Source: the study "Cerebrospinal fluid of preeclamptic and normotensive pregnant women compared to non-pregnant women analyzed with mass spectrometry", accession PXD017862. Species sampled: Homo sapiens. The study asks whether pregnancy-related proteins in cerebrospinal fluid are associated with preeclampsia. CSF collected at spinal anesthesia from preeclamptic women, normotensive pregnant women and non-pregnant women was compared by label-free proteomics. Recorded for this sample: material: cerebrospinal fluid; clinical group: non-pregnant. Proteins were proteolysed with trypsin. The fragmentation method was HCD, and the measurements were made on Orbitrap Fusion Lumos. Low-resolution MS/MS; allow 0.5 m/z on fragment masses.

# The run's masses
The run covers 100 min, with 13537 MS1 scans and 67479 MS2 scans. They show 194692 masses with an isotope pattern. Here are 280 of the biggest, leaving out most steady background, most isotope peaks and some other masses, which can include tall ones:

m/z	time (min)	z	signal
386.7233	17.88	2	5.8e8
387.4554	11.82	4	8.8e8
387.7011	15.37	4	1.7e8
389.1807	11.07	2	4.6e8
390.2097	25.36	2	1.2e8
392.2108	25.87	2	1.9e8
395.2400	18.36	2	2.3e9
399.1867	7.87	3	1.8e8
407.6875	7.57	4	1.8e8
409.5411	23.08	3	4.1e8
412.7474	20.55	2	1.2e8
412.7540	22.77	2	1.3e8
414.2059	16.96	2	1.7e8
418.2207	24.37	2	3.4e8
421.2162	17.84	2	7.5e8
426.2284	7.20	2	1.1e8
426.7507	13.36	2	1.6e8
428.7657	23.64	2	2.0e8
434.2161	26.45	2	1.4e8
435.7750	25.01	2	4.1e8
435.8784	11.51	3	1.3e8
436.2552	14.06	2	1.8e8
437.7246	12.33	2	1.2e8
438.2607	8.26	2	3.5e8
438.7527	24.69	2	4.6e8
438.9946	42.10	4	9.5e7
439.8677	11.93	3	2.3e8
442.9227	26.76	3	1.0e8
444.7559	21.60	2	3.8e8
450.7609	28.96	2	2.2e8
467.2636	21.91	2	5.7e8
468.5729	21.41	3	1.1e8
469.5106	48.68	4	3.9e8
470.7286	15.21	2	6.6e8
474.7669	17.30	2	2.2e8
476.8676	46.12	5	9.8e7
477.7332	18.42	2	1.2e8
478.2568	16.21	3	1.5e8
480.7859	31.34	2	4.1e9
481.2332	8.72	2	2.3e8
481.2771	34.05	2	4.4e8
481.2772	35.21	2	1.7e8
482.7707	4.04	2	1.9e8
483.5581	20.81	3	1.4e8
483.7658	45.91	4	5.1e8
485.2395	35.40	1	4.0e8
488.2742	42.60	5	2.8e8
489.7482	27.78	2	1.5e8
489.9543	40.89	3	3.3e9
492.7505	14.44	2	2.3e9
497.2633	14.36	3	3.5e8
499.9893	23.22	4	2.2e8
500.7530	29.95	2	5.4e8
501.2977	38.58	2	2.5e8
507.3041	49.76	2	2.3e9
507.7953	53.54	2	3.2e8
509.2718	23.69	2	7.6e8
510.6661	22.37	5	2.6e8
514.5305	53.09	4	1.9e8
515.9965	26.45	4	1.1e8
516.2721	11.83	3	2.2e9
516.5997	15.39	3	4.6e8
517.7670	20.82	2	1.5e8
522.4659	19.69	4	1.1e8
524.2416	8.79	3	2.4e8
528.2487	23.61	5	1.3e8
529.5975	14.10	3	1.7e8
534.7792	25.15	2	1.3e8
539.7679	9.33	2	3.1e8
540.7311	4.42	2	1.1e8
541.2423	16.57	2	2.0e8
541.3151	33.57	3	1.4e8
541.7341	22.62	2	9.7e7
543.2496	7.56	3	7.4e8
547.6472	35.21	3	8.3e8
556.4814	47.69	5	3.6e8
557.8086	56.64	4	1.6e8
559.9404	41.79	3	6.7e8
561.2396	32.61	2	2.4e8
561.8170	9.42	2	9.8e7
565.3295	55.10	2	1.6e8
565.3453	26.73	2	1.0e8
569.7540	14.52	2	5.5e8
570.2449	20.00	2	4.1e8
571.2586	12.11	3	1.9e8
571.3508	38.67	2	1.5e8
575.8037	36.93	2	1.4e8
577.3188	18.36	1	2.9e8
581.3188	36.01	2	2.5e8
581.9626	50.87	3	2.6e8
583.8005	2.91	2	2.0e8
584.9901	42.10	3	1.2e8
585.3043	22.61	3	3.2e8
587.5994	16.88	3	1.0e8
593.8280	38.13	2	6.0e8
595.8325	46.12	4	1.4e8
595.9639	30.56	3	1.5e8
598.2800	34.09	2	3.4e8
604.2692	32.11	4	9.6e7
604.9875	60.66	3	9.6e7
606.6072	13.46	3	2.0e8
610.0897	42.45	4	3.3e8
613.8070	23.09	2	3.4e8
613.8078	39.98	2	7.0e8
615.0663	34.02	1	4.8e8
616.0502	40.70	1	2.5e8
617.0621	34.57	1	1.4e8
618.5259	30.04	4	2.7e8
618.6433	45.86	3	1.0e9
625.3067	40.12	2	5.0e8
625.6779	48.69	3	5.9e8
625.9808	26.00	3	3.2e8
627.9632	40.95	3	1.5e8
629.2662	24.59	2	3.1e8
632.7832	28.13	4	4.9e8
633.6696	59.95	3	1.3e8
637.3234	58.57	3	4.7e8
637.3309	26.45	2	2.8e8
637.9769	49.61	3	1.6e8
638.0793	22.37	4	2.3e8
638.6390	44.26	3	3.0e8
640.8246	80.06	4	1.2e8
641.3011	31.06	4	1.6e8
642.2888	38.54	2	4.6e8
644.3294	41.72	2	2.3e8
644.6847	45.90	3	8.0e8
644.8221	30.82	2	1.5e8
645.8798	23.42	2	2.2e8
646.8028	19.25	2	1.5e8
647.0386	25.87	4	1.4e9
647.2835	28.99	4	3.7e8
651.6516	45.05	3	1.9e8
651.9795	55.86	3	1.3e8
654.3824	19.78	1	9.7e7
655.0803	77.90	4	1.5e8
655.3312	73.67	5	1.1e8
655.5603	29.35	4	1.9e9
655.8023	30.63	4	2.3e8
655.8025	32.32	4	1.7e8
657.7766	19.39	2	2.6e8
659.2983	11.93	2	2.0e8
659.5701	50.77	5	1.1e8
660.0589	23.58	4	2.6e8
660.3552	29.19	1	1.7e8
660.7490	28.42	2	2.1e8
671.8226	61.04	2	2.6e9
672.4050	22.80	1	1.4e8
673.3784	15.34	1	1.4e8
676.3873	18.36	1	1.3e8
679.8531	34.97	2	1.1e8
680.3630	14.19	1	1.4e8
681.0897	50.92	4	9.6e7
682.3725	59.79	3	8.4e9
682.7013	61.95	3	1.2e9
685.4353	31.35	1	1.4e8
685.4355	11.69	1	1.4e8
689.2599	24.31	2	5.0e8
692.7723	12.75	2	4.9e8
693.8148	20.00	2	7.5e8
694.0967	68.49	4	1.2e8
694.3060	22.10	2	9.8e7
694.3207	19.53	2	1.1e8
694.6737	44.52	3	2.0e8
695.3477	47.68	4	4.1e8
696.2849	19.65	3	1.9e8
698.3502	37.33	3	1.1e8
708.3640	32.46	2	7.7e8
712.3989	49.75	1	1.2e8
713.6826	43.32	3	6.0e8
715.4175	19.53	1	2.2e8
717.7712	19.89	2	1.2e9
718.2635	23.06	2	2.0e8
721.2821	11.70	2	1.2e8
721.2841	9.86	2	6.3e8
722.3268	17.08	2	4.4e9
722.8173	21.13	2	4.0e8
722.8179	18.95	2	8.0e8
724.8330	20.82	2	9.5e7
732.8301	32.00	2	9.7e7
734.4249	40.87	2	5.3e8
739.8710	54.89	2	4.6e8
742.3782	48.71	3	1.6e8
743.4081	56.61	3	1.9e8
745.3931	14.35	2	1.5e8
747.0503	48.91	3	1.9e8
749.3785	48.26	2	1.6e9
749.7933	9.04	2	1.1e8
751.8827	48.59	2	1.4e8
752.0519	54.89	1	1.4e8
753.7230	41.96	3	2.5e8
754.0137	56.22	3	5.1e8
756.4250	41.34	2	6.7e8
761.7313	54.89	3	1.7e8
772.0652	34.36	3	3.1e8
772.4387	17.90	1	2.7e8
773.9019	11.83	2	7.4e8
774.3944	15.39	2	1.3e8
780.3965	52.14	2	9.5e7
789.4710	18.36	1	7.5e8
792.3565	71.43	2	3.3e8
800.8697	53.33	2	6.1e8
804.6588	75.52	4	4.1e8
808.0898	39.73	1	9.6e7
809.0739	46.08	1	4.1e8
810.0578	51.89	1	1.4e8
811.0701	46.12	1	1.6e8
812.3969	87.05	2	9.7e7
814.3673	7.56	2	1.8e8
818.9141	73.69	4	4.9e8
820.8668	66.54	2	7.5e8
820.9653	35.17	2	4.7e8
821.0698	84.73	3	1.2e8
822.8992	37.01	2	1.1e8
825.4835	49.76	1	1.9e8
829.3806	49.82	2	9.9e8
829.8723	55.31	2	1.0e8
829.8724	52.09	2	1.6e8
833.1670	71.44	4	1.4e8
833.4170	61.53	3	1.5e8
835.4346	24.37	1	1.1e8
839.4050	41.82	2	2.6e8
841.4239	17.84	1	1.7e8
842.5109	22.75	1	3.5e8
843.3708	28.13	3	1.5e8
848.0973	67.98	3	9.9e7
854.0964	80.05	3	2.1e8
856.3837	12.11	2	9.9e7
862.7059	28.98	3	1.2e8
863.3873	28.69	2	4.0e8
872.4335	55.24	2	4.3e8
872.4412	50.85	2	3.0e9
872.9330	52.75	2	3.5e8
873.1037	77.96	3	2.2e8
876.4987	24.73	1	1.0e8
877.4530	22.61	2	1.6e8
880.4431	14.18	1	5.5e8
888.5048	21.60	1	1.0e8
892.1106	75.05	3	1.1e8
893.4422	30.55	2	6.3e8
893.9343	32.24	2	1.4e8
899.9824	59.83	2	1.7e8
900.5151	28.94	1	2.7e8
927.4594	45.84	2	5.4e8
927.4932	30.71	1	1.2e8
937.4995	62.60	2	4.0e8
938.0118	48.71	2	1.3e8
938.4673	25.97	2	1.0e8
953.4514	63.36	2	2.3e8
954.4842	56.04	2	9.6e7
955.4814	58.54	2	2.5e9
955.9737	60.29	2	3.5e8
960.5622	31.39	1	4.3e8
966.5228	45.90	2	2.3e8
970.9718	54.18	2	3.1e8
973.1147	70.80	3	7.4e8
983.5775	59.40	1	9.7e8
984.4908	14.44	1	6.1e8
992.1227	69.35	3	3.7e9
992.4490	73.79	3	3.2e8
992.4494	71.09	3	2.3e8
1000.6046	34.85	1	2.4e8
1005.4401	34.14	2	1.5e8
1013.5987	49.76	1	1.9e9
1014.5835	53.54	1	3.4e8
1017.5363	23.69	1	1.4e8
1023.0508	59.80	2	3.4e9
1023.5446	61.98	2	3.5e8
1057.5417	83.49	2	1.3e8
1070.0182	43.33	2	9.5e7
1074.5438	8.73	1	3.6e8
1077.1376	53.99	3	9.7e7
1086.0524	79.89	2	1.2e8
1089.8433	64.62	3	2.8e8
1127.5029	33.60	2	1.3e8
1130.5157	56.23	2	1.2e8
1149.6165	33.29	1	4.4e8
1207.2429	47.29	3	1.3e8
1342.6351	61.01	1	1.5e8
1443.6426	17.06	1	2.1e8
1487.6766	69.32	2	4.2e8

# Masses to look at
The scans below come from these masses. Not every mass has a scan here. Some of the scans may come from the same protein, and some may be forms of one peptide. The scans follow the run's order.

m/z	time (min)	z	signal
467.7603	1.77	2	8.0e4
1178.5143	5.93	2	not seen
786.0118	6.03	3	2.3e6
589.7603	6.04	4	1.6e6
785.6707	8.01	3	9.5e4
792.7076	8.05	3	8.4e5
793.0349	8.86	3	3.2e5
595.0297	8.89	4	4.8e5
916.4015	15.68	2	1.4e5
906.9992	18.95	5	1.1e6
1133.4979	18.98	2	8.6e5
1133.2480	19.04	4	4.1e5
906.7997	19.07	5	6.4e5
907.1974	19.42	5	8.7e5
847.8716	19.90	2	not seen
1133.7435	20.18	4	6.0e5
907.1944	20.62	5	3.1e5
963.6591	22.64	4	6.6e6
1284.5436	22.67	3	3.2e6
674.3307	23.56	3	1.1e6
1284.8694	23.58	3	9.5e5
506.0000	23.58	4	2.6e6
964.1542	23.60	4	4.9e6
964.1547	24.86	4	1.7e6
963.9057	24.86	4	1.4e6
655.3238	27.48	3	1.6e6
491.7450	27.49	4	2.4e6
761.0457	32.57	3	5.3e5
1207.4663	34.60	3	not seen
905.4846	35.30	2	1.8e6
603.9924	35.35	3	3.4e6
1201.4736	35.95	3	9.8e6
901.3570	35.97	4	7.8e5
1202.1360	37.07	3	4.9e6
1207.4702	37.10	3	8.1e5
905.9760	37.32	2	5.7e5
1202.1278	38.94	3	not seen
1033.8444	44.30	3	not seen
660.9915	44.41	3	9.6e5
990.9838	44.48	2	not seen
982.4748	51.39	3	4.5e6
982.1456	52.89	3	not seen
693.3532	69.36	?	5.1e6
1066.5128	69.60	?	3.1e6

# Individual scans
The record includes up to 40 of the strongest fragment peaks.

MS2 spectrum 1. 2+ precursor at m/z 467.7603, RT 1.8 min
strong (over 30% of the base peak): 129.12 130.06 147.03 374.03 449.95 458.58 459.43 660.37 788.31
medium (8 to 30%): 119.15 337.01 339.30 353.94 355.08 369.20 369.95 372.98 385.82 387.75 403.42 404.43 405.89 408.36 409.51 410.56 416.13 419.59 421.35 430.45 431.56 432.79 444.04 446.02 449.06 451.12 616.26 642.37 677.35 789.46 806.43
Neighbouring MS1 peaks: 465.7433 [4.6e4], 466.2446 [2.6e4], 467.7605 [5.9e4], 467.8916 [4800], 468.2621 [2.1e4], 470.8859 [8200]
What it could be:
  CRLEGTKK	very strong
Annotated peaks: 129.12 y_1-H2O, 147.03 y_1, 355.08 b_3-H2O, 372.98 b_3, 416.13 y_4-NH3 or y_7++, 458.58 precursor-H2O++, 642.37 b_6-H2O, 660.37 b_6, 788.31 b_7, 789.46 b_7 isotope

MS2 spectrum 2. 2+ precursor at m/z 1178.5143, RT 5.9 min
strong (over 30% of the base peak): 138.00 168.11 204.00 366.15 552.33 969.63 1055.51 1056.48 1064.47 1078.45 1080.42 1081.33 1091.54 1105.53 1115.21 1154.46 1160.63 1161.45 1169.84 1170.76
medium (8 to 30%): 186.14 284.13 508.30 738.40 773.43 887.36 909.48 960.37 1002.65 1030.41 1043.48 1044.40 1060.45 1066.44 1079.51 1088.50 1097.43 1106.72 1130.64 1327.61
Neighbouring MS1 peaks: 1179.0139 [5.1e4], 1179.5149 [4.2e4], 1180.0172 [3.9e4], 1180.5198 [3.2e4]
What it could be:
  AEAEENEKETAVSTEDDSHHK	strong
Annotated peaks: 284.13 y_2, 508.30 y_4, 738.40 y_6, 773.43 b_7, 1002.65 a_9, 1030.41 b_9, 1055.51 y_9, 1056.48 y_9 isotope, 1078.45 y_19++, 1105.53 b_20++, 1154.46 y_10, 1169.84 precursor-H2O++

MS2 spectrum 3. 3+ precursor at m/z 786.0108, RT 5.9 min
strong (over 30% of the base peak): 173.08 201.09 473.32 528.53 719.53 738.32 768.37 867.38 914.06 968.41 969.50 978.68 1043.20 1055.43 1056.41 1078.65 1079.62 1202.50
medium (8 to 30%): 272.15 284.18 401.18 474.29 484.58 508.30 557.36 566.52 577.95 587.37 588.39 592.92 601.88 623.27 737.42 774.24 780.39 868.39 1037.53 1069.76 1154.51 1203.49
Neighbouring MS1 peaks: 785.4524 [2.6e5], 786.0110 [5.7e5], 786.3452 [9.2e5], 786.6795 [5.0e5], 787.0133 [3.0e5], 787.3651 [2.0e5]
Same neutral mass as scan 2, in a different charge state and at about the same time. The peaks in common include scan 2's y_2, y_4, y_6, y_9, y_10 and y_19++.
What it could be:
  AEAEENEKETAVSTEDDSHHK	very strong
Annotated peaks: 173.08 a_2, 201.09 b_2, 272.15 b_3, 284.18 y_2, 401.18 b_4, 508.30 y_4, 528.53 y_14+++ or y_9++, 557.36 b_10-H2O++, 566.52 b_10++, 577.95 y_10++, 592.92 b_11-H2O++, 601.88 b_11++, 623.27 y_5, 719.53 y_19+++ or y_13-H2O++, 738.32 y_6, 780.39 precursor-H2O+++, 867.38 y_7, 868.39 y_7 isotope, 914.06 y_16++, 968.41 y_8, 978.68 y_17++, 1043.20 y_18++, 1055.43 y_9, 1056.41 y_9 isotope, 1078.65 y_19++, 1154.51 y_10, 1202.50 b_11, 1203.49 b_11 isotope

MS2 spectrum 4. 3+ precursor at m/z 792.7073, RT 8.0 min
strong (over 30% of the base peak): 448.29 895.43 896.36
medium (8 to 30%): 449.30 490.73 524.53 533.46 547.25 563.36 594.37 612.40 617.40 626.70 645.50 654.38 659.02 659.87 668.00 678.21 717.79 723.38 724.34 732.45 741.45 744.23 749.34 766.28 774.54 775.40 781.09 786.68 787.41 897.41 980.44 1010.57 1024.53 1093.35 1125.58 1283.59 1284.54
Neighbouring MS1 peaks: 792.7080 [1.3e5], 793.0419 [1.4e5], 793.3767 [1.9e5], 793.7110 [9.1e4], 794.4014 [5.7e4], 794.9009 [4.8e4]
What it could be:
  EKVHENENIGTTEPGEHQEAK	strong
Annotated peaks: 448.29 y_8++, 490.73 b_8++, 547.25 b_9++ or y_15+++, 563.36 y_10++, 594.37 y_5-H2O, 612.40 y_5, 617.40 b_11-H2O++, 626.70 b_11++, 723.38 y_6-H2O, 732.45 b_13-H2O++, 741.45 y_6, 781.09 b_14-H2O++, 895.43 y_8, 896.36 y_8 isotope, 980.44 b_8, 1010.57 y_18++, 1024.53 y_9, 1125.58 y_10, 1283.59 y_12, 1284.54 y_12 isotope

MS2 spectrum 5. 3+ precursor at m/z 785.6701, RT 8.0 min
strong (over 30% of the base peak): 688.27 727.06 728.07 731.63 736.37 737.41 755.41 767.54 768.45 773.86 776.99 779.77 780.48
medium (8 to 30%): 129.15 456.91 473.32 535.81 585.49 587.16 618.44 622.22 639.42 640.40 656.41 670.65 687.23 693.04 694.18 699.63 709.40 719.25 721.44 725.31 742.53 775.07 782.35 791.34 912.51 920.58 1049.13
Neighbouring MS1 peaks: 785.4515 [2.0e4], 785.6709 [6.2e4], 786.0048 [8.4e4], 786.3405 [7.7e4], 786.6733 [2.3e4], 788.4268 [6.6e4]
What it could be:
  EEEEEKEPGEVGTHNDNQER	moderate
Annotated peaks: 456.91 y_7++, 535.81 y_9++, 585.49 y_10++, 727.06 y_13++, 779.77 precursor-H2O+++, 791.34 y_14++ or b_14++, 912.51 y_7, 1049.13 y_18++

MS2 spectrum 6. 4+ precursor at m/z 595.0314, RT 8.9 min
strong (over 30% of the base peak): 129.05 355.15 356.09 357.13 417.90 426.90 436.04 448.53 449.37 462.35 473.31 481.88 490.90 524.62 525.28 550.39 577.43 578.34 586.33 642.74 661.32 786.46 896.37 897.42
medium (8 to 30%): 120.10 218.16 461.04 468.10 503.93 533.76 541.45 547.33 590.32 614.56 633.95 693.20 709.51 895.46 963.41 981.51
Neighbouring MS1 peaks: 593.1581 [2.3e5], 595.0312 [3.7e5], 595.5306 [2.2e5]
What it could be:
  EKVHENENIGTTEPGEHQEAK with an M+1 precursor	weak
  EKVHENENIGTTEPGEHQ(deam)EAK	very weak
Annotated peaks under the best match: 129.05 y_1-H2O, 218.16 y_2, 357.13 b_3, 417.90 b_11+++, 490.90 b_8++, 541.45 y_15-H2O+++, 547.33 b_9++ or y_15+++, 590.32 precursor-H2O++++, 642.74 y_12++, 709.51 a_6, 895.46 y_8, 963.41 b_8-NH3

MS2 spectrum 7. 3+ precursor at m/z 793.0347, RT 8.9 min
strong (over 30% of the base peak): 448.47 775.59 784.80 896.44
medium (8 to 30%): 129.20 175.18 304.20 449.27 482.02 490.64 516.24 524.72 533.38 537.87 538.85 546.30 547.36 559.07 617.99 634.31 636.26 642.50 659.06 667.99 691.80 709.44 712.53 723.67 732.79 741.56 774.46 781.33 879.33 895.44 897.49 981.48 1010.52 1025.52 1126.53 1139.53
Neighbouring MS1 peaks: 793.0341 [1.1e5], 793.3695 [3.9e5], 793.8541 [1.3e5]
What it could be:
  EKVHENENIGTTEPGEHQ(deam)EAK	moderate
Annotated peaks: 129.20 y_1-H2O, 448.47 y_8++, 490.64 b_8++, 546.30 b_15+++, 667.99 b_12-H2O++, 709.44 a_6, 741.56 b_13++, 879.33 y_8-NH3, 896.44 y_8, 897.49 y_8 isotope, 1025.52 y_9, 1126.53 y_10

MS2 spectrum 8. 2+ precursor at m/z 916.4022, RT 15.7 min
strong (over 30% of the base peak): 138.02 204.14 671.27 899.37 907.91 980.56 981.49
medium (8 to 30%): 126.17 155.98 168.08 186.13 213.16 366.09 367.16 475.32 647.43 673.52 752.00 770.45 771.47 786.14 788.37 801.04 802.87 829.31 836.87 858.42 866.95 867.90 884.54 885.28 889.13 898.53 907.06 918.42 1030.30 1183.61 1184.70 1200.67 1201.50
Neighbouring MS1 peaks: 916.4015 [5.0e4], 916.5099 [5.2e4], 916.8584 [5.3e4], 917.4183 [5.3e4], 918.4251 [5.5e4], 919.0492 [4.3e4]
What it could be:
  SSSQELGLKDQEDSDGH	weak
Annotated peaks: 138.02 y_1-H2O, 155.98 y_1, 213.16 y_2, 671.27 b_7-H2O, 786.14 y_14++, 885.28 y_8-NH3, 1030.30 y_9, 1183.61 y_11-NH3, 1200.67 y_11, 1201.50 y_11 isotope

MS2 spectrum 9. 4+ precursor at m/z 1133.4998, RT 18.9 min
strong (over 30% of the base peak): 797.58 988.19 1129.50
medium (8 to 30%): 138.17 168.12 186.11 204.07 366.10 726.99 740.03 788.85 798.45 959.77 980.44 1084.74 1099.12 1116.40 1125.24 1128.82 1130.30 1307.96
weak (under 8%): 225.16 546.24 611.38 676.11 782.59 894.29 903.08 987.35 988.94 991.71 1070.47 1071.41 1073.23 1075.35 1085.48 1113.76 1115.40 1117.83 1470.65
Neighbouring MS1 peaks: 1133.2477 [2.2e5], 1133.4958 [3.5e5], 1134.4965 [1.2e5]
What it could be:
  HSQGLRDQGNQEQDPNISNGEEEEEKEPGEVGTHNDNQER with an M+1 precursor	moderate
  HSQGLRDQGNQEQDPNISN(deam)GEEEEEKEPGEVGTHNDNQER	very weak
Annotated peaks under the best match: 168.12 b_3-H2O++, 225.16 b_2, 546.24 y_4, 611.38 b_11++, 676.11 b_12++, 726.99 y_13++, 740.03 b_13++, 797.58 b_14++, 903.08 b_16++, 959.77 b_17++, 1070.47 y_9, 1071.41 y_9 isotope, 1113.76 y_19++, 1128.82 precursor-H2O++++

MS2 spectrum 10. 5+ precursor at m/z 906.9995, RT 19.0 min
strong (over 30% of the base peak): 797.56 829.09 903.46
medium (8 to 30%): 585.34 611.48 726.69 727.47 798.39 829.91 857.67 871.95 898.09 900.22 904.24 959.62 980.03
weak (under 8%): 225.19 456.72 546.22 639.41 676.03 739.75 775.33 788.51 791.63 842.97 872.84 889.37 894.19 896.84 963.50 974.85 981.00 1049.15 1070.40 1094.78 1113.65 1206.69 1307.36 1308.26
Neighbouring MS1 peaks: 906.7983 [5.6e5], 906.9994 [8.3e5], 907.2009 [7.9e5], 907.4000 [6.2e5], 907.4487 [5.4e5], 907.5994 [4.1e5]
What it could be:
  HSQGLRDQGNQEQDPNISNGEEEEEKEPGEVGTHNDNQER with an M+1 precursor	weak
  HSQGLRDQGNQEQDPNISN(deam)GEEEEEKEPGEVGTHNDNQER	very weak
  HSQGLRDQGNQEQDPN(deam)ISNGEEEEEKEPGEVGTHNDNQER	very weak
Annotated peaks under the best match: 225.19 b_2, 456.72 y_7++, 546.22 y_4, 585.34 y_10++, 611.48 b_11++, 676.03 b_12++, 739.75 b_13++, 775.33 y_6, 791.63 y_14++, 797.56 b_14++, 842.97 y_22+++, 871.95 y_23+++, 898.09 b_24+++, 903.46 precursor-H2O^5, 959.62 b_17++, 980.03 y_26+++, 1049.15 y_18++, 1070.40 y_9, 1113.65 y_19++, 1206.69 y_21++, 1307.36 y_23++

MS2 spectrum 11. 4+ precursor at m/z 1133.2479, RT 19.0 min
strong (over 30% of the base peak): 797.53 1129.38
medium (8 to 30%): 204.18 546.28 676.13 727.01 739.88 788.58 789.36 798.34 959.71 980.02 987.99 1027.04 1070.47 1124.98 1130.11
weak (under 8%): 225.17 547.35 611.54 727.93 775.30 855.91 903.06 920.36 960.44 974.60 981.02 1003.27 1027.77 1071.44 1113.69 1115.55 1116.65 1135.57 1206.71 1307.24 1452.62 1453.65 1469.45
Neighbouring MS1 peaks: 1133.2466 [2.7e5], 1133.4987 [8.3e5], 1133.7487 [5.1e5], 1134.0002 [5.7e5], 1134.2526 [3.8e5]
What it could be:
  HSQGLRDQGNQEQDPNISNGEEEEEKEPGEVGTHNDNQER	strong
Annotated peaks: 225.17 b_2, 546.28 y_4, 611.54 b_11++, 676.13 b_12++, 727.01 y_13++, 739.88 b_13++, 775.30 y_6, 788.58 b_14-H2O++, 797.53 b_14++, 903.06 b_16++, 959.71 b_17++, 980.02 y_26+++, 1003.27 b_18++, 1027.04 b_27+++, 1070.47 y_9, 1071.44 y_9 isotope, 1113.69 y_19++, 1206.71 y_21++, 1307.24 y_23++, 1452.62 y_13, 1453.65 y_13 isotope, 1469.45 y_26++

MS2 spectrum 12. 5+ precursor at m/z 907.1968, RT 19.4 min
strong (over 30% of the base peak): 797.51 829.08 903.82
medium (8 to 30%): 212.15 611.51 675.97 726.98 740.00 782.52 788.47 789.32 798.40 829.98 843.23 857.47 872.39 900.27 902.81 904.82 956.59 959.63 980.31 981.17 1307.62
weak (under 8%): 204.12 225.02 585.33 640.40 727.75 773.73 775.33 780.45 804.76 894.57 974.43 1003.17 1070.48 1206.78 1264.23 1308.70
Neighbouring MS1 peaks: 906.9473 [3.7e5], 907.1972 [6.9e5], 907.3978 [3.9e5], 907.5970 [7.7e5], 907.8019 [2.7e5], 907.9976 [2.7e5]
What it could be:
  HSQGLRDQGNQEQDPNISN(deam)GEEEEEKEPGEVGTHNDNQER with an M+1 precursor	strong
Annotated peaks: 225.02 b_2, 585.33 y_10++, 611.51 b_11++, 675.97 b_12++, 726.98 y_13++, 740.00 b_13++, 775.33 y_6, 788.47 b_14-H2O++, 797.51 b_14++, 804.76 y_21+++, 843.23 y_22+++, 872.39 y_23+++, 902.81 b_16++, 959.63 b_17++, 980.31 y_26+++, 1003.17 b_18++, 1070.48 y_9, 1206.78 y_21++, 1264.23 y_22++, 1307.62 y_23++

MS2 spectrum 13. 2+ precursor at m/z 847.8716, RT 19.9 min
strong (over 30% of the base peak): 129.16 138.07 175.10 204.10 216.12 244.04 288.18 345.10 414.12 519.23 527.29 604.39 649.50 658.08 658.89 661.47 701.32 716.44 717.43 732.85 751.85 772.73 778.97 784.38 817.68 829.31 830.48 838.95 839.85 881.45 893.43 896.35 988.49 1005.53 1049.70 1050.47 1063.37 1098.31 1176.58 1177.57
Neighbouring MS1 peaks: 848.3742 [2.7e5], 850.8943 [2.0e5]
What it could be:
  SSSQELGLKDQEDSDG	strong
Annotated peaks: 175.10 b_2, 244.04 b_3-H2O, 519.23 b_5, 717.43 y_13++, 838.95 precursor-H2O++, 893.43 y_8, 1063.37 y_10, 1176.58 y_11, 1177.57 y_11 isotope

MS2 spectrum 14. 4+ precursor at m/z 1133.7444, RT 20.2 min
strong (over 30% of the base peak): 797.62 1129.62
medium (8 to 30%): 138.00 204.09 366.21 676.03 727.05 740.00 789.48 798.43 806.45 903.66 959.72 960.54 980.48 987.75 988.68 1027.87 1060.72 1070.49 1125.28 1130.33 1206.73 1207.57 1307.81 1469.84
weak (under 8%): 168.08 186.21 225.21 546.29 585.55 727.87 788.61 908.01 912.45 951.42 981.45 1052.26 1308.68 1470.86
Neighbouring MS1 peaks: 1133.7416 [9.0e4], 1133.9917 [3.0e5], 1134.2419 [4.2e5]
What it could be:
  HSQGLRDQGNQEQDPNISN(deam)GEEEEEKEPGEVGTHNDNQER with an M+1 precursor	moderate
Annotated peaks: 225.21 b_2, 546.29 y_4, 585.55 y_10++, 676.03 b_12++, 727.05 y_13++, 740.00 b_13++, 797.62 b_14++, 912.45 y_7, 951.42 a_9, 959.72 b_17++, 980.48 y_26+++, 1060.72 b_19++, 1070.49 y_9, 1206.73 y_21++, 1307.81 y_23++, 1469.84 y_26++

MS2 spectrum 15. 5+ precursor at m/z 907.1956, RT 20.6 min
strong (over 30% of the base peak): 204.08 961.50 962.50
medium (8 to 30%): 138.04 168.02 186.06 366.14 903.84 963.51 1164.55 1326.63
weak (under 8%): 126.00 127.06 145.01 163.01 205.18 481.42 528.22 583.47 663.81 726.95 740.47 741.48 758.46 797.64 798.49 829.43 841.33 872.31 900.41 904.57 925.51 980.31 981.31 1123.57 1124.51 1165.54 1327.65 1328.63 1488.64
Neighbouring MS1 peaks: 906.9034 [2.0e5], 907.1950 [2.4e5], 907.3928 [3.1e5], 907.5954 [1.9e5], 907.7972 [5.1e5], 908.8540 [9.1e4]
What it could be: no peptide assigned

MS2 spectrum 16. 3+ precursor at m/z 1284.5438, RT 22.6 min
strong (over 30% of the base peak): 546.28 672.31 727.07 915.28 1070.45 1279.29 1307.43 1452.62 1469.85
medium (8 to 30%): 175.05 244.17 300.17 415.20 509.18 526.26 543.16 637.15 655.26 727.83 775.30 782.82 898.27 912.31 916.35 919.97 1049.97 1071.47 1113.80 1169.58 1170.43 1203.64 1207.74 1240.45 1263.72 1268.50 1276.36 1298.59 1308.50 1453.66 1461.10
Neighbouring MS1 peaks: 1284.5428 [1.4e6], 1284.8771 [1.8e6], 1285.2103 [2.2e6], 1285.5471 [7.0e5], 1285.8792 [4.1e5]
Relative to scan 11, the neutral mass is about 678.35 Da lighter. The peaks in common include scan 11's y_4, y_6, y_9, y_13, y_13++, y_19++ and y_23++.
What it could be:
  DQGNQEQDPNISNGEEEEEKEPGEVGTHNDNQER	very strong
Annotated peaks: 175.05 y_1, 244.17 b_2, 415.20 b_4 or y_3-NH3, 526.26 b_5-NH3, 543.16 b_5, 546.28 y_4, 655.26 b_6-NH3, 672.31 b_6, 727.07 y_13++, 775.30 y_6, 898.27 b_8-NH3, 912.31 y_7, 915.28 b_8, 916.35 b_8 isotope, 919.97 y_16++, 1070.45 y_9, 1071.47 y_9 isotope, 1113.80 y_19++, 1169.58 y_10, 1170.43 y_10 isotope, 1203.64 y_32+++, 1263.72 y_22++, 1268.50 b_23-H2O++, 1298.59 y_11, 1307.43 y_23++, 1452.62 y_13, 1453.66 y_13 isotope

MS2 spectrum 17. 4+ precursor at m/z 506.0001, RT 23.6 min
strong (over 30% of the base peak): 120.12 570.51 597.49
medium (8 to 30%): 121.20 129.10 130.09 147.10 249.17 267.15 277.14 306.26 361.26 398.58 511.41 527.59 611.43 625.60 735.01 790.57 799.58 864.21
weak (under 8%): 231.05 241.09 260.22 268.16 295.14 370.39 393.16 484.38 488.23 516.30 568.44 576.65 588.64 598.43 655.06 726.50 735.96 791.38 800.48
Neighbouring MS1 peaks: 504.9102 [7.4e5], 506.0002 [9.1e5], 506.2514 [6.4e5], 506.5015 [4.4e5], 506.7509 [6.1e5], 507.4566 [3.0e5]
What it could be:
  FFEEC(cam)DPNKDKHITLK	very strong
Annotated peaks: 120.12 immonium F, 129.10 y_1-H2O, 147.10 y_1, 260.22 y_2, 267.15 a_2, 277.14 b_2-H2O or b_4++, 295.14 b_2, 306.26 y_5++, 361.26 y_3, 370.39 y_6++, 398.58 y_10+++, 511.41 b_8-H2O++, 570.51 y_14-H2O+++, 597.49 y_10++, 611.43 y_5, 625.60 y_15+++ or b_15+++, 655.06 y_11++, 735.01 y_12++, 790.57 y_13-H2O++, 799.58 y_13++, 864.21 y_14++

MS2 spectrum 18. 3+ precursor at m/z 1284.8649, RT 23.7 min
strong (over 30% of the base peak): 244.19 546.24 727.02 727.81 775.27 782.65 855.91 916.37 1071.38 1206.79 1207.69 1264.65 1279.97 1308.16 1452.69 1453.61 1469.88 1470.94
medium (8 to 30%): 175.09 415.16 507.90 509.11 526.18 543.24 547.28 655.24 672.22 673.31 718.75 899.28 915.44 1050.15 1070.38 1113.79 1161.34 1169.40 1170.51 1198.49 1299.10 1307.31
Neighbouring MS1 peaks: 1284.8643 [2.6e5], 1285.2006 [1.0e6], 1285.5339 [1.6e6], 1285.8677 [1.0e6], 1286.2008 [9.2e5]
What it could be:
  DQGNQEQDPNISN(deam)GEEEEEKEPGEVGTHNDNQER	very weak
  DQGNQEQDPNISNGEEEEEKEPGEVGTHNDNQ(deam)ER	very weak
  DQGNQEQDPNISNGEEEEEKEPGEVGTHN(deam)DNQER	very weak
  DQGNQEQDPNISNGEEEEEKEPGEVGTHNDN(deam)QER	very weak
Annotated peaks under the best match: 175.09 y_1, 244.19 b_2, 415.16 b_4, 526.18 b_5-NH3, 543.24 b_5, 546.24 y_4, 547.28 y_4 isotope, 655.24 b_6-NH3, 672.22 b_6, 727.02 y_13++, 775.27 y_6, 915.44 b_8, 1070.38 y_9, 1113.79 y_19++, 1169.40 y_10, 1170.51 y_10 isotope, 1206.79 y_21++, 1307.31 y_23++, 1452.69 y_13, 1469.88 y_26++

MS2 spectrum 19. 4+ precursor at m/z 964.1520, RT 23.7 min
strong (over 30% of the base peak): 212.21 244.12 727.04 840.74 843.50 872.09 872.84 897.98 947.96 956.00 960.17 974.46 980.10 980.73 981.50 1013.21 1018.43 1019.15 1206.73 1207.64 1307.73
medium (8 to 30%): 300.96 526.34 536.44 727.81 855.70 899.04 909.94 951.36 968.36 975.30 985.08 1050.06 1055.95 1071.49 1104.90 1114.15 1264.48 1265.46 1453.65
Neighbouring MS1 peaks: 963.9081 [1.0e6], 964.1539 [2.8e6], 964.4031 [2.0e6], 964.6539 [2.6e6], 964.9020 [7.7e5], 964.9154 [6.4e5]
What it could be:
  DQGNQEQDPNISN(deam)GEEEEEKEPGEVGTHNDNQ(deam)ER	very weak
  DQGNQEQDPNISN(deam)GEEEEEKEPGEVGTHNDN(deam)QER	very weak
  DQGNQEQDPNISN(deam)GEEEEEKEPGEVGTHN(deam)DNQER	very weak
Annotated peaks under the best match: 244.12 b_2, 300.96 b_3, 536.44 y_9++, 843.50 y_22+++, 980.73 y_26+++, 985.08 y_17++, 1019.15 y_27+++, 1071.49 y_9, 1104.90 y_29+++ or y_19-H2O++, 1114.15 y_19++, 1206.73 y_21++, 1264.48 y_22++, 1453.65 y_13

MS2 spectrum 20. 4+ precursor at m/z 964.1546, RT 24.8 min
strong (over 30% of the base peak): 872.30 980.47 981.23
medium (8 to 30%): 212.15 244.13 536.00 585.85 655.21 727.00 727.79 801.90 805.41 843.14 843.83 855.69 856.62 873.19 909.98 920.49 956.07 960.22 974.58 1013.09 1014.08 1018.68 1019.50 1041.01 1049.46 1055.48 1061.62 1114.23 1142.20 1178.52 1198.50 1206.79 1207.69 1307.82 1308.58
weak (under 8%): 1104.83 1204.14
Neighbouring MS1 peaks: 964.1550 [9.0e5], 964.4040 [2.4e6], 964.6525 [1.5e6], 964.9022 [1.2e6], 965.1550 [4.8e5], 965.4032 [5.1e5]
What it could be:
  DQGNQEQDPNISNGEEEEEKEPGEVGTHN(deam)DNQER with an M+1 precursor	weak
  DQGNQEQDPNISN(deam)GEEEEEKEPGEVGTHNDNQ(deam)ER	very weak
  DQGNQEQDPNISN(deam)GEEEEEKEPGEVGTHNDN(deam)QER	very weak
  DQGNQEQDPNISN(deam)GEEEEEKEPGEVGTHN(deam)DNQER	very weak
Annotated peaks under the best match: 244.13 b_2, 585.85 y_10++, 655.21 b_6-NH3, 843.14 y_22+++, 872.30 y_23+++, 909.98 y_24+++, 920.49 y_16++, 980.47 y_26+++, 1018.68 y_27+++, 1049.46 y_18++, 1104.83 y_19-H2O++, 1114.23 y_19++, 1178.52 y_20++, 1204.14 y_32+++, 1307.82 y_23++

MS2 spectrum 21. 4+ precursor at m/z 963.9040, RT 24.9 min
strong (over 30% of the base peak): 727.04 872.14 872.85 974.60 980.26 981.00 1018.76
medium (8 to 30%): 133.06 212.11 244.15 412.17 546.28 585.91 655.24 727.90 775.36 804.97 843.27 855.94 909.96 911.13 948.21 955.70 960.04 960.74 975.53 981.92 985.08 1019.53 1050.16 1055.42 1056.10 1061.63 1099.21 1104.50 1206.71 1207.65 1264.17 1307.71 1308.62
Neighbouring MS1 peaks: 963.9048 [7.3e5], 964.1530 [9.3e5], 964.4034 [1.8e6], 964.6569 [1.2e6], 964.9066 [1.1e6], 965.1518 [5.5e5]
What it could be:
  DQGNQEQDPNISN(deam)GEEEEEKEPGEVGTHNDNQER	very weak
  DQGNQEQDPNISNGEEEEEKEPGEVGTHN(deam)DNQER	very weak
Annotated peaks under the best match: 244.15 b_2, 546.28 y_4, 655.24 b_6-NH3, 727.04 y_13++, 775.36 y_6, 804.97 y_21+++, 843.27 y_22+++, 872.14 y_23+++, 909.96 y_24+++, 980.26 y_26+++, 1018.76 y_27+++, 1104.50 y_29+++ or y_19-H2O++, 1206.71 y_21++, 1264.17 y_22++, 1307.71 y_23++

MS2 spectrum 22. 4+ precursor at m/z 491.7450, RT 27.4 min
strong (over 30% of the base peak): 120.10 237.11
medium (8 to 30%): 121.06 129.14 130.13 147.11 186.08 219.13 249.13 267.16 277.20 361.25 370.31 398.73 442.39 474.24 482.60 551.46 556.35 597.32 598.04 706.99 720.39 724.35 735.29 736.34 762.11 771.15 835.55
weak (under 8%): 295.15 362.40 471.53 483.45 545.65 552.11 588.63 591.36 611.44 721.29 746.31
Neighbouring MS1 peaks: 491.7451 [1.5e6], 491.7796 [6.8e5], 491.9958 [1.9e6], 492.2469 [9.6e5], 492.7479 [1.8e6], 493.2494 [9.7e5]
Compared with scan 17, this peptide measures about 57.02 Da lighter. Shared peaks include scan 17's b_2, y_1, y_3, y_5, y_6++, y_10++ and y_10+++. Moved by the same mass, divided by the ion's charge: that scan's y_14++ to 835.55.
What it could be:
  FFEECDPNKDKHITLK	very strong
Annotated peaks: 120.10 immonium F, 129.14 y_1-H2O, 147.11 y_1, 267.16 a_2, 277.20 b_2-H2O or b_4++, 295.15 b_2, 361.25 y_3, 370.31 y_6++, 398.73 y_10+++, 471.53 y_12+++, 474.24 y_4, 597.32 y_10++, 611.44 y_5, 746.31 b_12++, 762.11 y_13-H2O++, 771.15 y_13++ or b_6, 835.55 y_14++

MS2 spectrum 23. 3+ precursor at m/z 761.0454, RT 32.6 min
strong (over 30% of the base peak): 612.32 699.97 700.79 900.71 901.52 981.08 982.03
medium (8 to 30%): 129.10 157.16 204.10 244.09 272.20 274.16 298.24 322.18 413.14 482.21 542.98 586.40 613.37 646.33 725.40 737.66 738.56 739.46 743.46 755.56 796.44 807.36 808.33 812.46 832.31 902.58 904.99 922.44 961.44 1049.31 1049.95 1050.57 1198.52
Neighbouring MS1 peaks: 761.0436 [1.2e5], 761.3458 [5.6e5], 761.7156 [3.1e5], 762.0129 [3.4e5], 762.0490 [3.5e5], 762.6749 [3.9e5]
What it could be:
  KDDGGIIICEAQNQALPSGHSK	strong
Annotated peaks: 129.10 y_1-H2O, 244.09 b_2, 586.40 b_6, 612.32 y_6, 613.37 y_6 isotope, 725.40 y_7, 743.46 b_14++, 796.44 y_8, 812.46 b_8, 904.99 y_17++

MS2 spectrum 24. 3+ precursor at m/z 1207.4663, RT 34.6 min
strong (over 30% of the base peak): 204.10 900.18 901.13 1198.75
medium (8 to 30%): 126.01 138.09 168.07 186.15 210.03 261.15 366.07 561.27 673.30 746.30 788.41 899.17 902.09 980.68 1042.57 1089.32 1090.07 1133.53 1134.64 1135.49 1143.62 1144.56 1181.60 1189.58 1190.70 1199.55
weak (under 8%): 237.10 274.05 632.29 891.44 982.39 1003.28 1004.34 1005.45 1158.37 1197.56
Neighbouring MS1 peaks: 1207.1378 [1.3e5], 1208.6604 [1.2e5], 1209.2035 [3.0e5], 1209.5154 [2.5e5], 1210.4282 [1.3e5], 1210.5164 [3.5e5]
What it could be:
  M(ox)QEDEFDQGNQEQEDN(deam)SNAEMEEENASNVNK with an M+1 precursor	very weak
  M(ox)QEDEFDQGNQEQEDNSNAEMEEEN(deam)ASNVNK with an M+1 precursor	very weak
Annotated peaks under the best match: 261.15 y_2, 561.27 y_5, 632.29 y_6, 746.30 y_7, 1133.53 y_10

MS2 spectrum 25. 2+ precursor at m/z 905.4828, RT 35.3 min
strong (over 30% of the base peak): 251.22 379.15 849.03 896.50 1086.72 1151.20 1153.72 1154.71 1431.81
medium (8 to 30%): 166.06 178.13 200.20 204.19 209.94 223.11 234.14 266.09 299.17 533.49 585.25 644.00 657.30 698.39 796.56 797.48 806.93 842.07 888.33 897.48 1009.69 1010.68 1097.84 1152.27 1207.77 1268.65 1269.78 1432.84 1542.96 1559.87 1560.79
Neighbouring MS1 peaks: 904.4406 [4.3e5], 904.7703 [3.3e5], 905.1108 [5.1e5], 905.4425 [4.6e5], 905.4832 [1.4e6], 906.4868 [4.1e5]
What it could be:
  LHQYDGSIVVIQNPAR	very strong
Annotated peaks: 223.11 a_2, 234.14 b_2-NH3, 251.22 b_2, 379.15 b_3, 585.25 y_5, 657.30 b_5, 698.39 y_6, 797.48 y_7, 849.03 y_15++, 1009.69 y_9, 1153.72 y_11, 1154.71 y_11 isotope, 1207.77 b_11-H2O, 1268.65 y_12, 1431.81 y_13, 1432.84 y_13 isotope, 1559.87 y_14, 1560.79 y_14 isotope

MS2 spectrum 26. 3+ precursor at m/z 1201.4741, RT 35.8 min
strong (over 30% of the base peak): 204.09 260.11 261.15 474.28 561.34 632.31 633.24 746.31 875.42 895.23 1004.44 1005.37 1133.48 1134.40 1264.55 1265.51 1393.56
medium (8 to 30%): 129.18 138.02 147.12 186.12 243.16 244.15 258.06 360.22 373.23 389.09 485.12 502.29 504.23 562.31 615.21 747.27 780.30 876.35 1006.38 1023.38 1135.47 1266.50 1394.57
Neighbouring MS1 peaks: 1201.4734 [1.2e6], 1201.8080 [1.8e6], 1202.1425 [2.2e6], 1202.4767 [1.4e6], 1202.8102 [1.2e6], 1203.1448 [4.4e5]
What it could be:
  MQEDEFDQGNQEQEDNSNAEMEEENASNVNK	very strong
Annotated peaks: 129.18 y_1-H2O, 147.12 y_1, 243.16 y_2-H2O or b_2-NH3, 260.11 b_2, 261.15 y_2, 360.22 y_3, 389.09 b_3, 474.28 y_4, 504.23 b_4, 561.34 y_5, 562.31 y_5 isotope, 615.21 b_5-H2O, 632.31 y_6, 746.31 y_7, 747.27 y_7 isotope, 780.30 b_6, 875.42 y_8, 876.35 y_8 isotope, 895.23 b_7, 1004.44 y_9, 1023.38 b_8, 1133.48 y_10, 1134.40 y_10 isotope, 1264.55 y_11, 1265.51 y_11 isotope, 1393.56 y_12, 1394.57 y_12 isotope

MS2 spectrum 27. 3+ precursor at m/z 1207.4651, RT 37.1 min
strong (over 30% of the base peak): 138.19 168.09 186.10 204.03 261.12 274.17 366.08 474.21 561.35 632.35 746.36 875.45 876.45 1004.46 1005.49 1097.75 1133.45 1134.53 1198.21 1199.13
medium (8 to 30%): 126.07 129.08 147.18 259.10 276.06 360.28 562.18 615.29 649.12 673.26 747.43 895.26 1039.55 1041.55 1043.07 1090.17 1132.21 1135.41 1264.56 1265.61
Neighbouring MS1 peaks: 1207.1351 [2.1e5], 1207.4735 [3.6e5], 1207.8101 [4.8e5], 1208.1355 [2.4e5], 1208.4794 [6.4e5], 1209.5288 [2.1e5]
What it could be:
  M(ox)QEDEFDQGNQEQEDNSNAEMEEEN(deam)ASNVNK with an M+1 precursor	weak
Annotated peaks: 129.08 y_1-H2O, 147.18 y_1, 259.10 b_2-NH3, 261.12 y_2, 276.06 b_2, 360.28 y_3, 474.21 y_4, 561.35 y_5, 562.18 y_5 isotope, 615.29 y_6-NH3, 632.35 y_6, 649.12 b_5, 747.43 y_7, 876.45 y_8, 1005.49 y_9, 1039.55 b_8, 1134.53 y_10, 1265.61 y_11

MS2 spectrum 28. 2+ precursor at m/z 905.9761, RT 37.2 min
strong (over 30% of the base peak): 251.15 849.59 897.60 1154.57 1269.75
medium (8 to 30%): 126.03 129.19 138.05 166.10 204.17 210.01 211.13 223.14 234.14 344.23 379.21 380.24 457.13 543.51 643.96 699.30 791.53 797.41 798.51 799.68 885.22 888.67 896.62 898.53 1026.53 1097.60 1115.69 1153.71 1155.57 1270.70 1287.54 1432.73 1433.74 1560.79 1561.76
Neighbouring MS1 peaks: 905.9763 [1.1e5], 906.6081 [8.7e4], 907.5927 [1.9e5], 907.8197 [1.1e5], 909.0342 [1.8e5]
What it could be:
  LHQYDGSIVVIQ(deam)NPAR	strong
Annotated peaks: 223.14 a_2, 251.15 b_2, 379.21 b_3, 457.13 y_4, 699.30 y_6, 849.59 y_15++, 897.60 y_8, 898.53 y_8 isotope, 1097.60 y_10, 1154.57 y_11, 1155.57 y_11 isotope, 1269.75 y_12, 1270.70 y_12 isotope, 1432.73 y_13, 1433.74 y_13 isotope, 1560.79 y_14

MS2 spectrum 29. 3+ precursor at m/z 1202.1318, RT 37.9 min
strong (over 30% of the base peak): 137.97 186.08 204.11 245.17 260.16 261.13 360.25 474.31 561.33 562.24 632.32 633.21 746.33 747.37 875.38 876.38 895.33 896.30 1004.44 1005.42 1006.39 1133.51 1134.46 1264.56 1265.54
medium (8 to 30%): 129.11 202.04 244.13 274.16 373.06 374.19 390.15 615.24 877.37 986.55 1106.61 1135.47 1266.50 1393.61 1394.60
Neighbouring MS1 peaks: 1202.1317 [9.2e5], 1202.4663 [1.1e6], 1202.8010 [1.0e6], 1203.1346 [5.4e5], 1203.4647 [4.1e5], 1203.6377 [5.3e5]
What it could be:
  MQEDEFDQGNQEQEDNSN(deam)AEMEEENASNVNK with an M+1 precursor	very weak
  MQEDEFDQ(deam)GNQEQ(deam)EDNSNAEMEEENASNVNK	very weak
  MQEDEFDQ(deam)GNQ(deam)EQEDNSNAEMEEENASNVNK	very weak
  MQEDEFDQ(deam)GNQEQEDN(deam)SNAEMEEENASNVNK	very weak
Annotated peaks under the best match: 129.11 y_1-H2O, 244.13 y_2-NH3, 260.16 b_2, 261.13 y_2, 360.25 y_3, 374.19 y_7++, 474.31 y_4, 561.33 y_5, 615.24 b_5-H2O, 632.32 y_6, 746.33 y_7, 875.38 y_8, 895.33 b_7, 986.55 y_9-H2O, 1004.44 y_9, 1005.42 y_9 isotope, 1133.51 y_10, 1134.46 y_10 isotope, 1264.56 y_11, 1393.61 y_12, 1394.60 y_12 isotope

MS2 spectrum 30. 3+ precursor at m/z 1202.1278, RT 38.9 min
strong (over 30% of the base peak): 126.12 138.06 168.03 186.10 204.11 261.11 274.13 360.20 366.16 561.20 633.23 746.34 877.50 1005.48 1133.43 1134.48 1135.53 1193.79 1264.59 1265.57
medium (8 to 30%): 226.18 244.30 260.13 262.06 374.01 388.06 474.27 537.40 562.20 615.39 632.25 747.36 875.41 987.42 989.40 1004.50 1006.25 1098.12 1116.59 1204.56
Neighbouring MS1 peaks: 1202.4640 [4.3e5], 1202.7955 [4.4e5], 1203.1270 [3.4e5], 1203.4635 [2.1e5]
What it could be: unassigned

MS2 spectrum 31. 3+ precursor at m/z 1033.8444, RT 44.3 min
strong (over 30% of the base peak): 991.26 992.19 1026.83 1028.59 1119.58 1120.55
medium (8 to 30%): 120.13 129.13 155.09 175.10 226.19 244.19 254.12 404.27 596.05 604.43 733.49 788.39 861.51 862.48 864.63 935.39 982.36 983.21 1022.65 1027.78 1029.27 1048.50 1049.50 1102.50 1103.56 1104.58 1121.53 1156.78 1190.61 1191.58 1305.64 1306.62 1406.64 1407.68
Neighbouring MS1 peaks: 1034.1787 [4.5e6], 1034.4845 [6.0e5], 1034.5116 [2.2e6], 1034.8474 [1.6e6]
What it could be:
  KLSENTDFLAPGVSSFTDSNQQESITKR	very strong
Annotated peaks: 120.13 immonium F, 175.10 y_1, 404.27 y_3, 596.05 y_10++, 604.43 y_5, 733.49 y_6, 788.39 b_7, 861.51 y_7, 862.48 y_7 isotope, 864.63 y_15++, 935.39 b_8, 991.26 y_18++ or y_27+++, 1026.83 y_19++, 1048.50 b_9, 1102.50 b_10-NH3, 1103.56 y_9, 1104.58 y_9 isotope, 1119.58 b_10, 1156.78 y_21++, 1190.61 y_10, 1191.58 y_10 isotope, 1305.64 y_11, 1306.62 y_11 isotope, 1406.64 y_12, 1407.68 y_12 isotope

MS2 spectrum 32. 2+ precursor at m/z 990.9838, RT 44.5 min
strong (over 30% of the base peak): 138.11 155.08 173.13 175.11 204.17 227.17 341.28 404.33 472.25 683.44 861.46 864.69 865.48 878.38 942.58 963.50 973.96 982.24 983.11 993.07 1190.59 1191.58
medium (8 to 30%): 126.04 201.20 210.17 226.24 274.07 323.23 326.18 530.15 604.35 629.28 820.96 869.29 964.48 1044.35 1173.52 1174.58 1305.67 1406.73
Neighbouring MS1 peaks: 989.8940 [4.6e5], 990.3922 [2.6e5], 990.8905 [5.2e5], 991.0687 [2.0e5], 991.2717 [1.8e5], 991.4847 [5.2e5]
Relative to scan 31, the neutral mass is about 1118.56 Da lighter. Recurring here: that scan's y_1, y_3, y_5, y_7, y_10, y_11, y_12 and y_15++.
What it could be:
  PGVSSFTDSNQQESITKR	very strong
Annotated peaks: 155.08 b_2, 175.11 y_1, 226.24 a_3, 323.23 b_4-H2O, 341.28 b_4, 404.33 y_3, 604.35 y_5, 820.96 y_14++, 861.46 y_7, 864.69 y_15++, 878.38 b_9, 942.58 y_17++, 982.24 precursor-H2O++, 1173.52 y_10-NH3, 1190.59 y_10, 1191.58 y_10 isotope, 1305.67 y_11, 1406.73 y_12

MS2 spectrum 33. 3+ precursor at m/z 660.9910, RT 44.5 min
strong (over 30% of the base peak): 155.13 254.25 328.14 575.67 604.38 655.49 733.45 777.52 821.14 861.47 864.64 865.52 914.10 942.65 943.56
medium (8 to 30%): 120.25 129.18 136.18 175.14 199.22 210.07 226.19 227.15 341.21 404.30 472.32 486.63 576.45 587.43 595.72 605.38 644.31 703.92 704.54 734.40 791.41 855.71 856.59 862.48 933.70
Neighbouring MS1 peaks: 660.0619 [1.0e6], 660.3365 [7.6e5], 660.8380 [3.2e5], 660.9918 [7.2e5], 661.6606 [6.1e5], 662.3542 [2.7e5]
The same neutral mass as scan 32, in a different charge state and at about the same time. Shared peaks include that scan's b_4, y_1, y_3, y_5, y_7, y_14++, y_15++ and y_17++.
What it could be:
  PGVSSFTDSNQQESITKR	very strong
Annotated peaks: 120.25 immonium F, 155.13 b_2, 175.14 y_1, 226.19 a_3, 254.25 b_3, 341.21 b_4, 404.30 y_3, 595.72 y_10++, 604.38 y_5, 605.38 y_5 isotope, 644.31 y_11-H2O++, 703.92 y_12++, 733.45 y_6, 734.40 y_6 isotope, 777.52 y_13++, 791.41 b_8, 821.14 y_14++, 861.47 y_7, 862.48 y_7 isotope, 864.64 y_15++, 914.10 y_16++, 933.70 y_17-H2O++, 942.65 y_17++

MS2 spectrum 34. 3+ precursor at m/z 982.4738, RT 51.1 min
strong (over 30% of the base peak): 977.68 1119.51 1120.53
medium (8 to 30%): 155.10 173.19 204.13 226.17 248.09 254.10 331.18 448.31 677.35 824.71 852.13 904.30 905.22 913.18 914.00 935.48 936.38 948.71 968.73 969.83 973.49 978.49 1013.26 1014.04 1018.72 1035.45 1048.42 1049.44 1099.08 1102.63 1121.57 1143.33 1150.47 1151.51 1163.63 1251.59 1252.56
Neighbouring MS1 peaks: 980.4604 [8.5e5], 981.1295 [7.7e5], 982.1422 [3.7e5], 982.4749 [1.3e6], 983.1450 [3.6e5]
What it could be:
  KLSENTDFLAPGVSSFTDSN(deam)QQESITK with an M+1 precursor	strong
Annotated peaks: 248.09 y_2, 448.31 y_4, 935.48 b_8, 1035.45 y_9, 1048.42 b_9, 1049.44 b_9 isotope, 1119.51 b_10, 1120.53 b_21++, 1150.47 y_10, 1151.51 y_10 isotope, 1251.59 y_11, 1252.56 y_11 isotope

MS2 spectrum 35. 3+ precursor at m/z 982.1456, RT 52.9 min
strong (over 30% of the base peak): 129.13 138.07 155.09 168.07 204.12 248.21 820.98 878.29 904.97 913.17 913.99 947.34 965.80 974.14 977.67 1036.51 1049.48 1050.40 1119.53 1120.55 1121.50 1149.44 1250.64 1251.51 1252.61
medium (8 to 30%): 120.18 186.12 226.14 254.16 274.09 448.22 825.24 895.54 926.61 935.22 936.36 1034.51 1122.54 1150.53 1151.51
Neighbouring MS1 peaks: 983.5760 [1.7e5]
What it could be:
  KLSENTDFLAPGVSSFTDSNQQESITK with an M+1 precursor	weak
  KLSEN(deam)TDFLAPGVSSFTDSNQQESITK	very weak
Annotated peaks under the best match: 120.18 immonium F, 129.13 y_1-H2O, 248.21 y_2, 448.22 y_4, 913.17 y_17++, 935.22 b_8, 947.34 y_8, 1034.51 y_9, 1119.53 b_10, 1149.44 y_10, 1150.53 y_10 isotope, 1250.64 y_11, 1251.51 y_11 isotope

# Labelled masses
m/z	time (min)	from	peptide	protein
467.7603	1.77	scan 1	CRLEGTKK	SPARCL1
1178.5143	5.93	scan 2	AEAEENEKETAVSTEDDSHHK	SPARCL1
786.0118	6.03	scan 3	AEAEENEKETAVSTEDDSHHK	SPARCL1
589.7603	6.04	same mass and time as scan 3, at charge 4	AEAEENEKETAVSTEDDSHHK	SPARCL1
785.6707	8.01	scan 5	EEEEEKEPGEVGTHNDNQER (uncertain)	SPARCL1, if the peptide is right
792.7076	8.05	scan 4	EKVHENENIGTTEPGEHQEAK	SPARCL1
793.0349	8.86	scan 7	EKVHENENIGTTEPGEHQ(deam)EAK (uncertain)	SPARCL1, if the peptide is right
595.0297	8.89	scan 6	EKVHENENIGTTEPGEHQEAK with an M+1 precursor (uncertain)	SPARCL1, if the peptide is right
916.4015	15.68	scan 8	SSSQELGLKDQEDSDGH (uncertain)	SPARCL1, if the peptide is right
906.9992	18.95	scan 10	HSQGLRDQGNQEQDPNISNGEEEEEKEPGEVGTHNDNQER with an M+1 precursor (uncertain)	SPARCL1, if the peptide is right
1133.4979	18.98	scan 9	HSQGLRDQGNQEQDPNISNGEEEEEKEPGEVGTHNDNQER with an M+1 precursor (uncertain)	SPARCL1, if the peptide is right
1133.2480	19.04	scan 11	HSQGLRDQGNQEQDPNISNGEEEEEKEPGEVGTHNDNQER	SPARCL1
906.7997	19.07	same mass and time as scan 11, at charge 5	HSQGLRDQGNQEQDPNISNGEEEEEKEPGEVGTHNDNQER	SPARCL1
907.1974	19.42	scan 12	HSQGLRDQGNQEQDPNISN(deam)GEEEEEKEPGEVGTHNDNQER with an M+1 precursor	SPARCL1
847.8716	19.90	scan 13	SSSQELGLKDQEDSDG	SPARCL1
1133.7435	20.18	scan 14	HSQGLRDQGNQEQDPNISN(deam)GEEEEEKEPGEVGTHNDNQER with an M+1 precursor (uncertain)	SPARCL1, if the peptide is right
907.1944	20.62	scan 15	no label	-
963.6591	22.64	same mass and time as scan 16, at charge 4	DQGNQEQDPNISNGEEEEEKEPGEVGTHNDNQER	SPARCL1
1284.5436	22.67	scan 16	DQGNQEQDPNISNGEEEEEKEPGEVGTHNDNQER	SPARCL1
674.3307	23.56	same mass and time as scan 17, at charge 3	FFEEC(cam)DPNKDKHITLK	SPARCL1
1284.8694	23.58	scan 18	DQGNQEQDPNISN(deam)GEEEEEKEPGEVGTHNDNQER (only a guess)	SPARCL1, if the peptide is right
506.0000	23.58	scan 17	FFEEC(cam)DPNKDKHITLK	SPARCL1
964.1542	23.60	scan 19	DQGNQEQDPNISN(deam)GEEEEEKEPGEVGTHNDNQ(deam)ER (only a guess)	SPARCL1, if the peptide is right
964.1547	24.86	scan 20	DQGNQEQDPNISNGEEEEEKEPGEVGTHN(deam)DNQER with an M+1 precursor (only a guess)	SPARCL1, if the peptide is right
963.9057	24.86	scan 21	DQGNQEQDPNISN(deam)GEEEEEKEPGEVGTHNDNQER (only a guess)	SPARCL1, if the peptide is right
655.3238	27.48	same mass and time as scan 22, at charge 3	FFEECDPNKDKHITLK	SPARCL1
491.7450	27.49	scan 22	FFEECDPNKDKHITLK	SPARCL1
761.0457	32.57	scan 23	KDDGGIIICEAQNQALPSGHSK	CADM4
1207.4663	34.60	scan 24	M(ox)QEDEFDQGNQEQEDN(deam)SNAEMEEENASNVNK with an M+1 precursor (only a guess)	SPARCL1, if the peptide is right
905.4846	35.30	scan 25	LHQYDGSIVVIQNPAR	CADM4
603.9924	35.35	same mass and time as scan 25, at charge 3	LHQYDGSIVVIQNPAR	CADM4
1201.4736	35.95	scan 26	MQEDEFDQGNQEQEDNSNAEMEEENASNVNK	SPARCL1
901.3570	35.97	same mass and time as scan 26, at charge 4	MQEDEFDQGNQEQEDNSNAEMEEENASNVNK	SPARCL1
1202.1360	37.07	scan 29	MQEDEFDQGNQEQEDNSN(deam)AEMEEENASNVNK with an M+1 precursor (only a guess)	SPARCL1, if the peptide is right
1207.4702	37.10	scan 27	M(ox)QEDEFDQGNQEQEDNSNAEMEEEN(deam)ASNVNK with an M+1 precursor (only a guess)	SPARCL1, if the peptide is right
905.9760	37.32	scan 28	LHQYDGSIVVIQ(deam)NPAR	CADM4
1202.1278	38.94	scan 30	no label	-
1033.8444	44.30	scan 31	KLSENTDFLAPGVSSFTDSNQQESITKR	SPARCL1
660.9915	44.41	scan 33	PGVSSFTDSNQQESITKR	SPARCL1
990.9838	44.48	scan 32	PGVSSFTDSNQQESITKR	SPARCL1
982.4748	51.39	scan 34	KLSENTDFLAPGVSSFTDSN(deam)QQESITK with an M+1 precursor	SPARCL1
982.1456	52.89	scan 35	KLSENTDFLAPGVSSFTDSNQQESITK with an M+1 precursor (uncertain)	SPARCL1
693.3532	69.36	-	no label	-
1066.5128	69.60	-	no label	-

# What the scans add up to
- Scans 1, 2, 3, 4, 11, 12, 13, 16, 17, 22, 26, 31, 32, 33, 34 and 35: 11 peptides of SPARC-like protein 1 (SPARCL1, Q14515). These scans cover residues 47-67, 90-105, 133-160, 181-220, 256-286, 388-408, 490-497 and 630-645 of its 664 residues. Scans 5, 6, 7, 8, 9, 10, 14, 18, 19, 20, 21, 24, 27 and 29 may belong here too.
- Scans 23, 25 and 28: 2 peptides of Cell adhesion molecule 4 (CADM4, Q8NFZ8). These scans cover residues 46-61 and 191-212 of its 388 residues.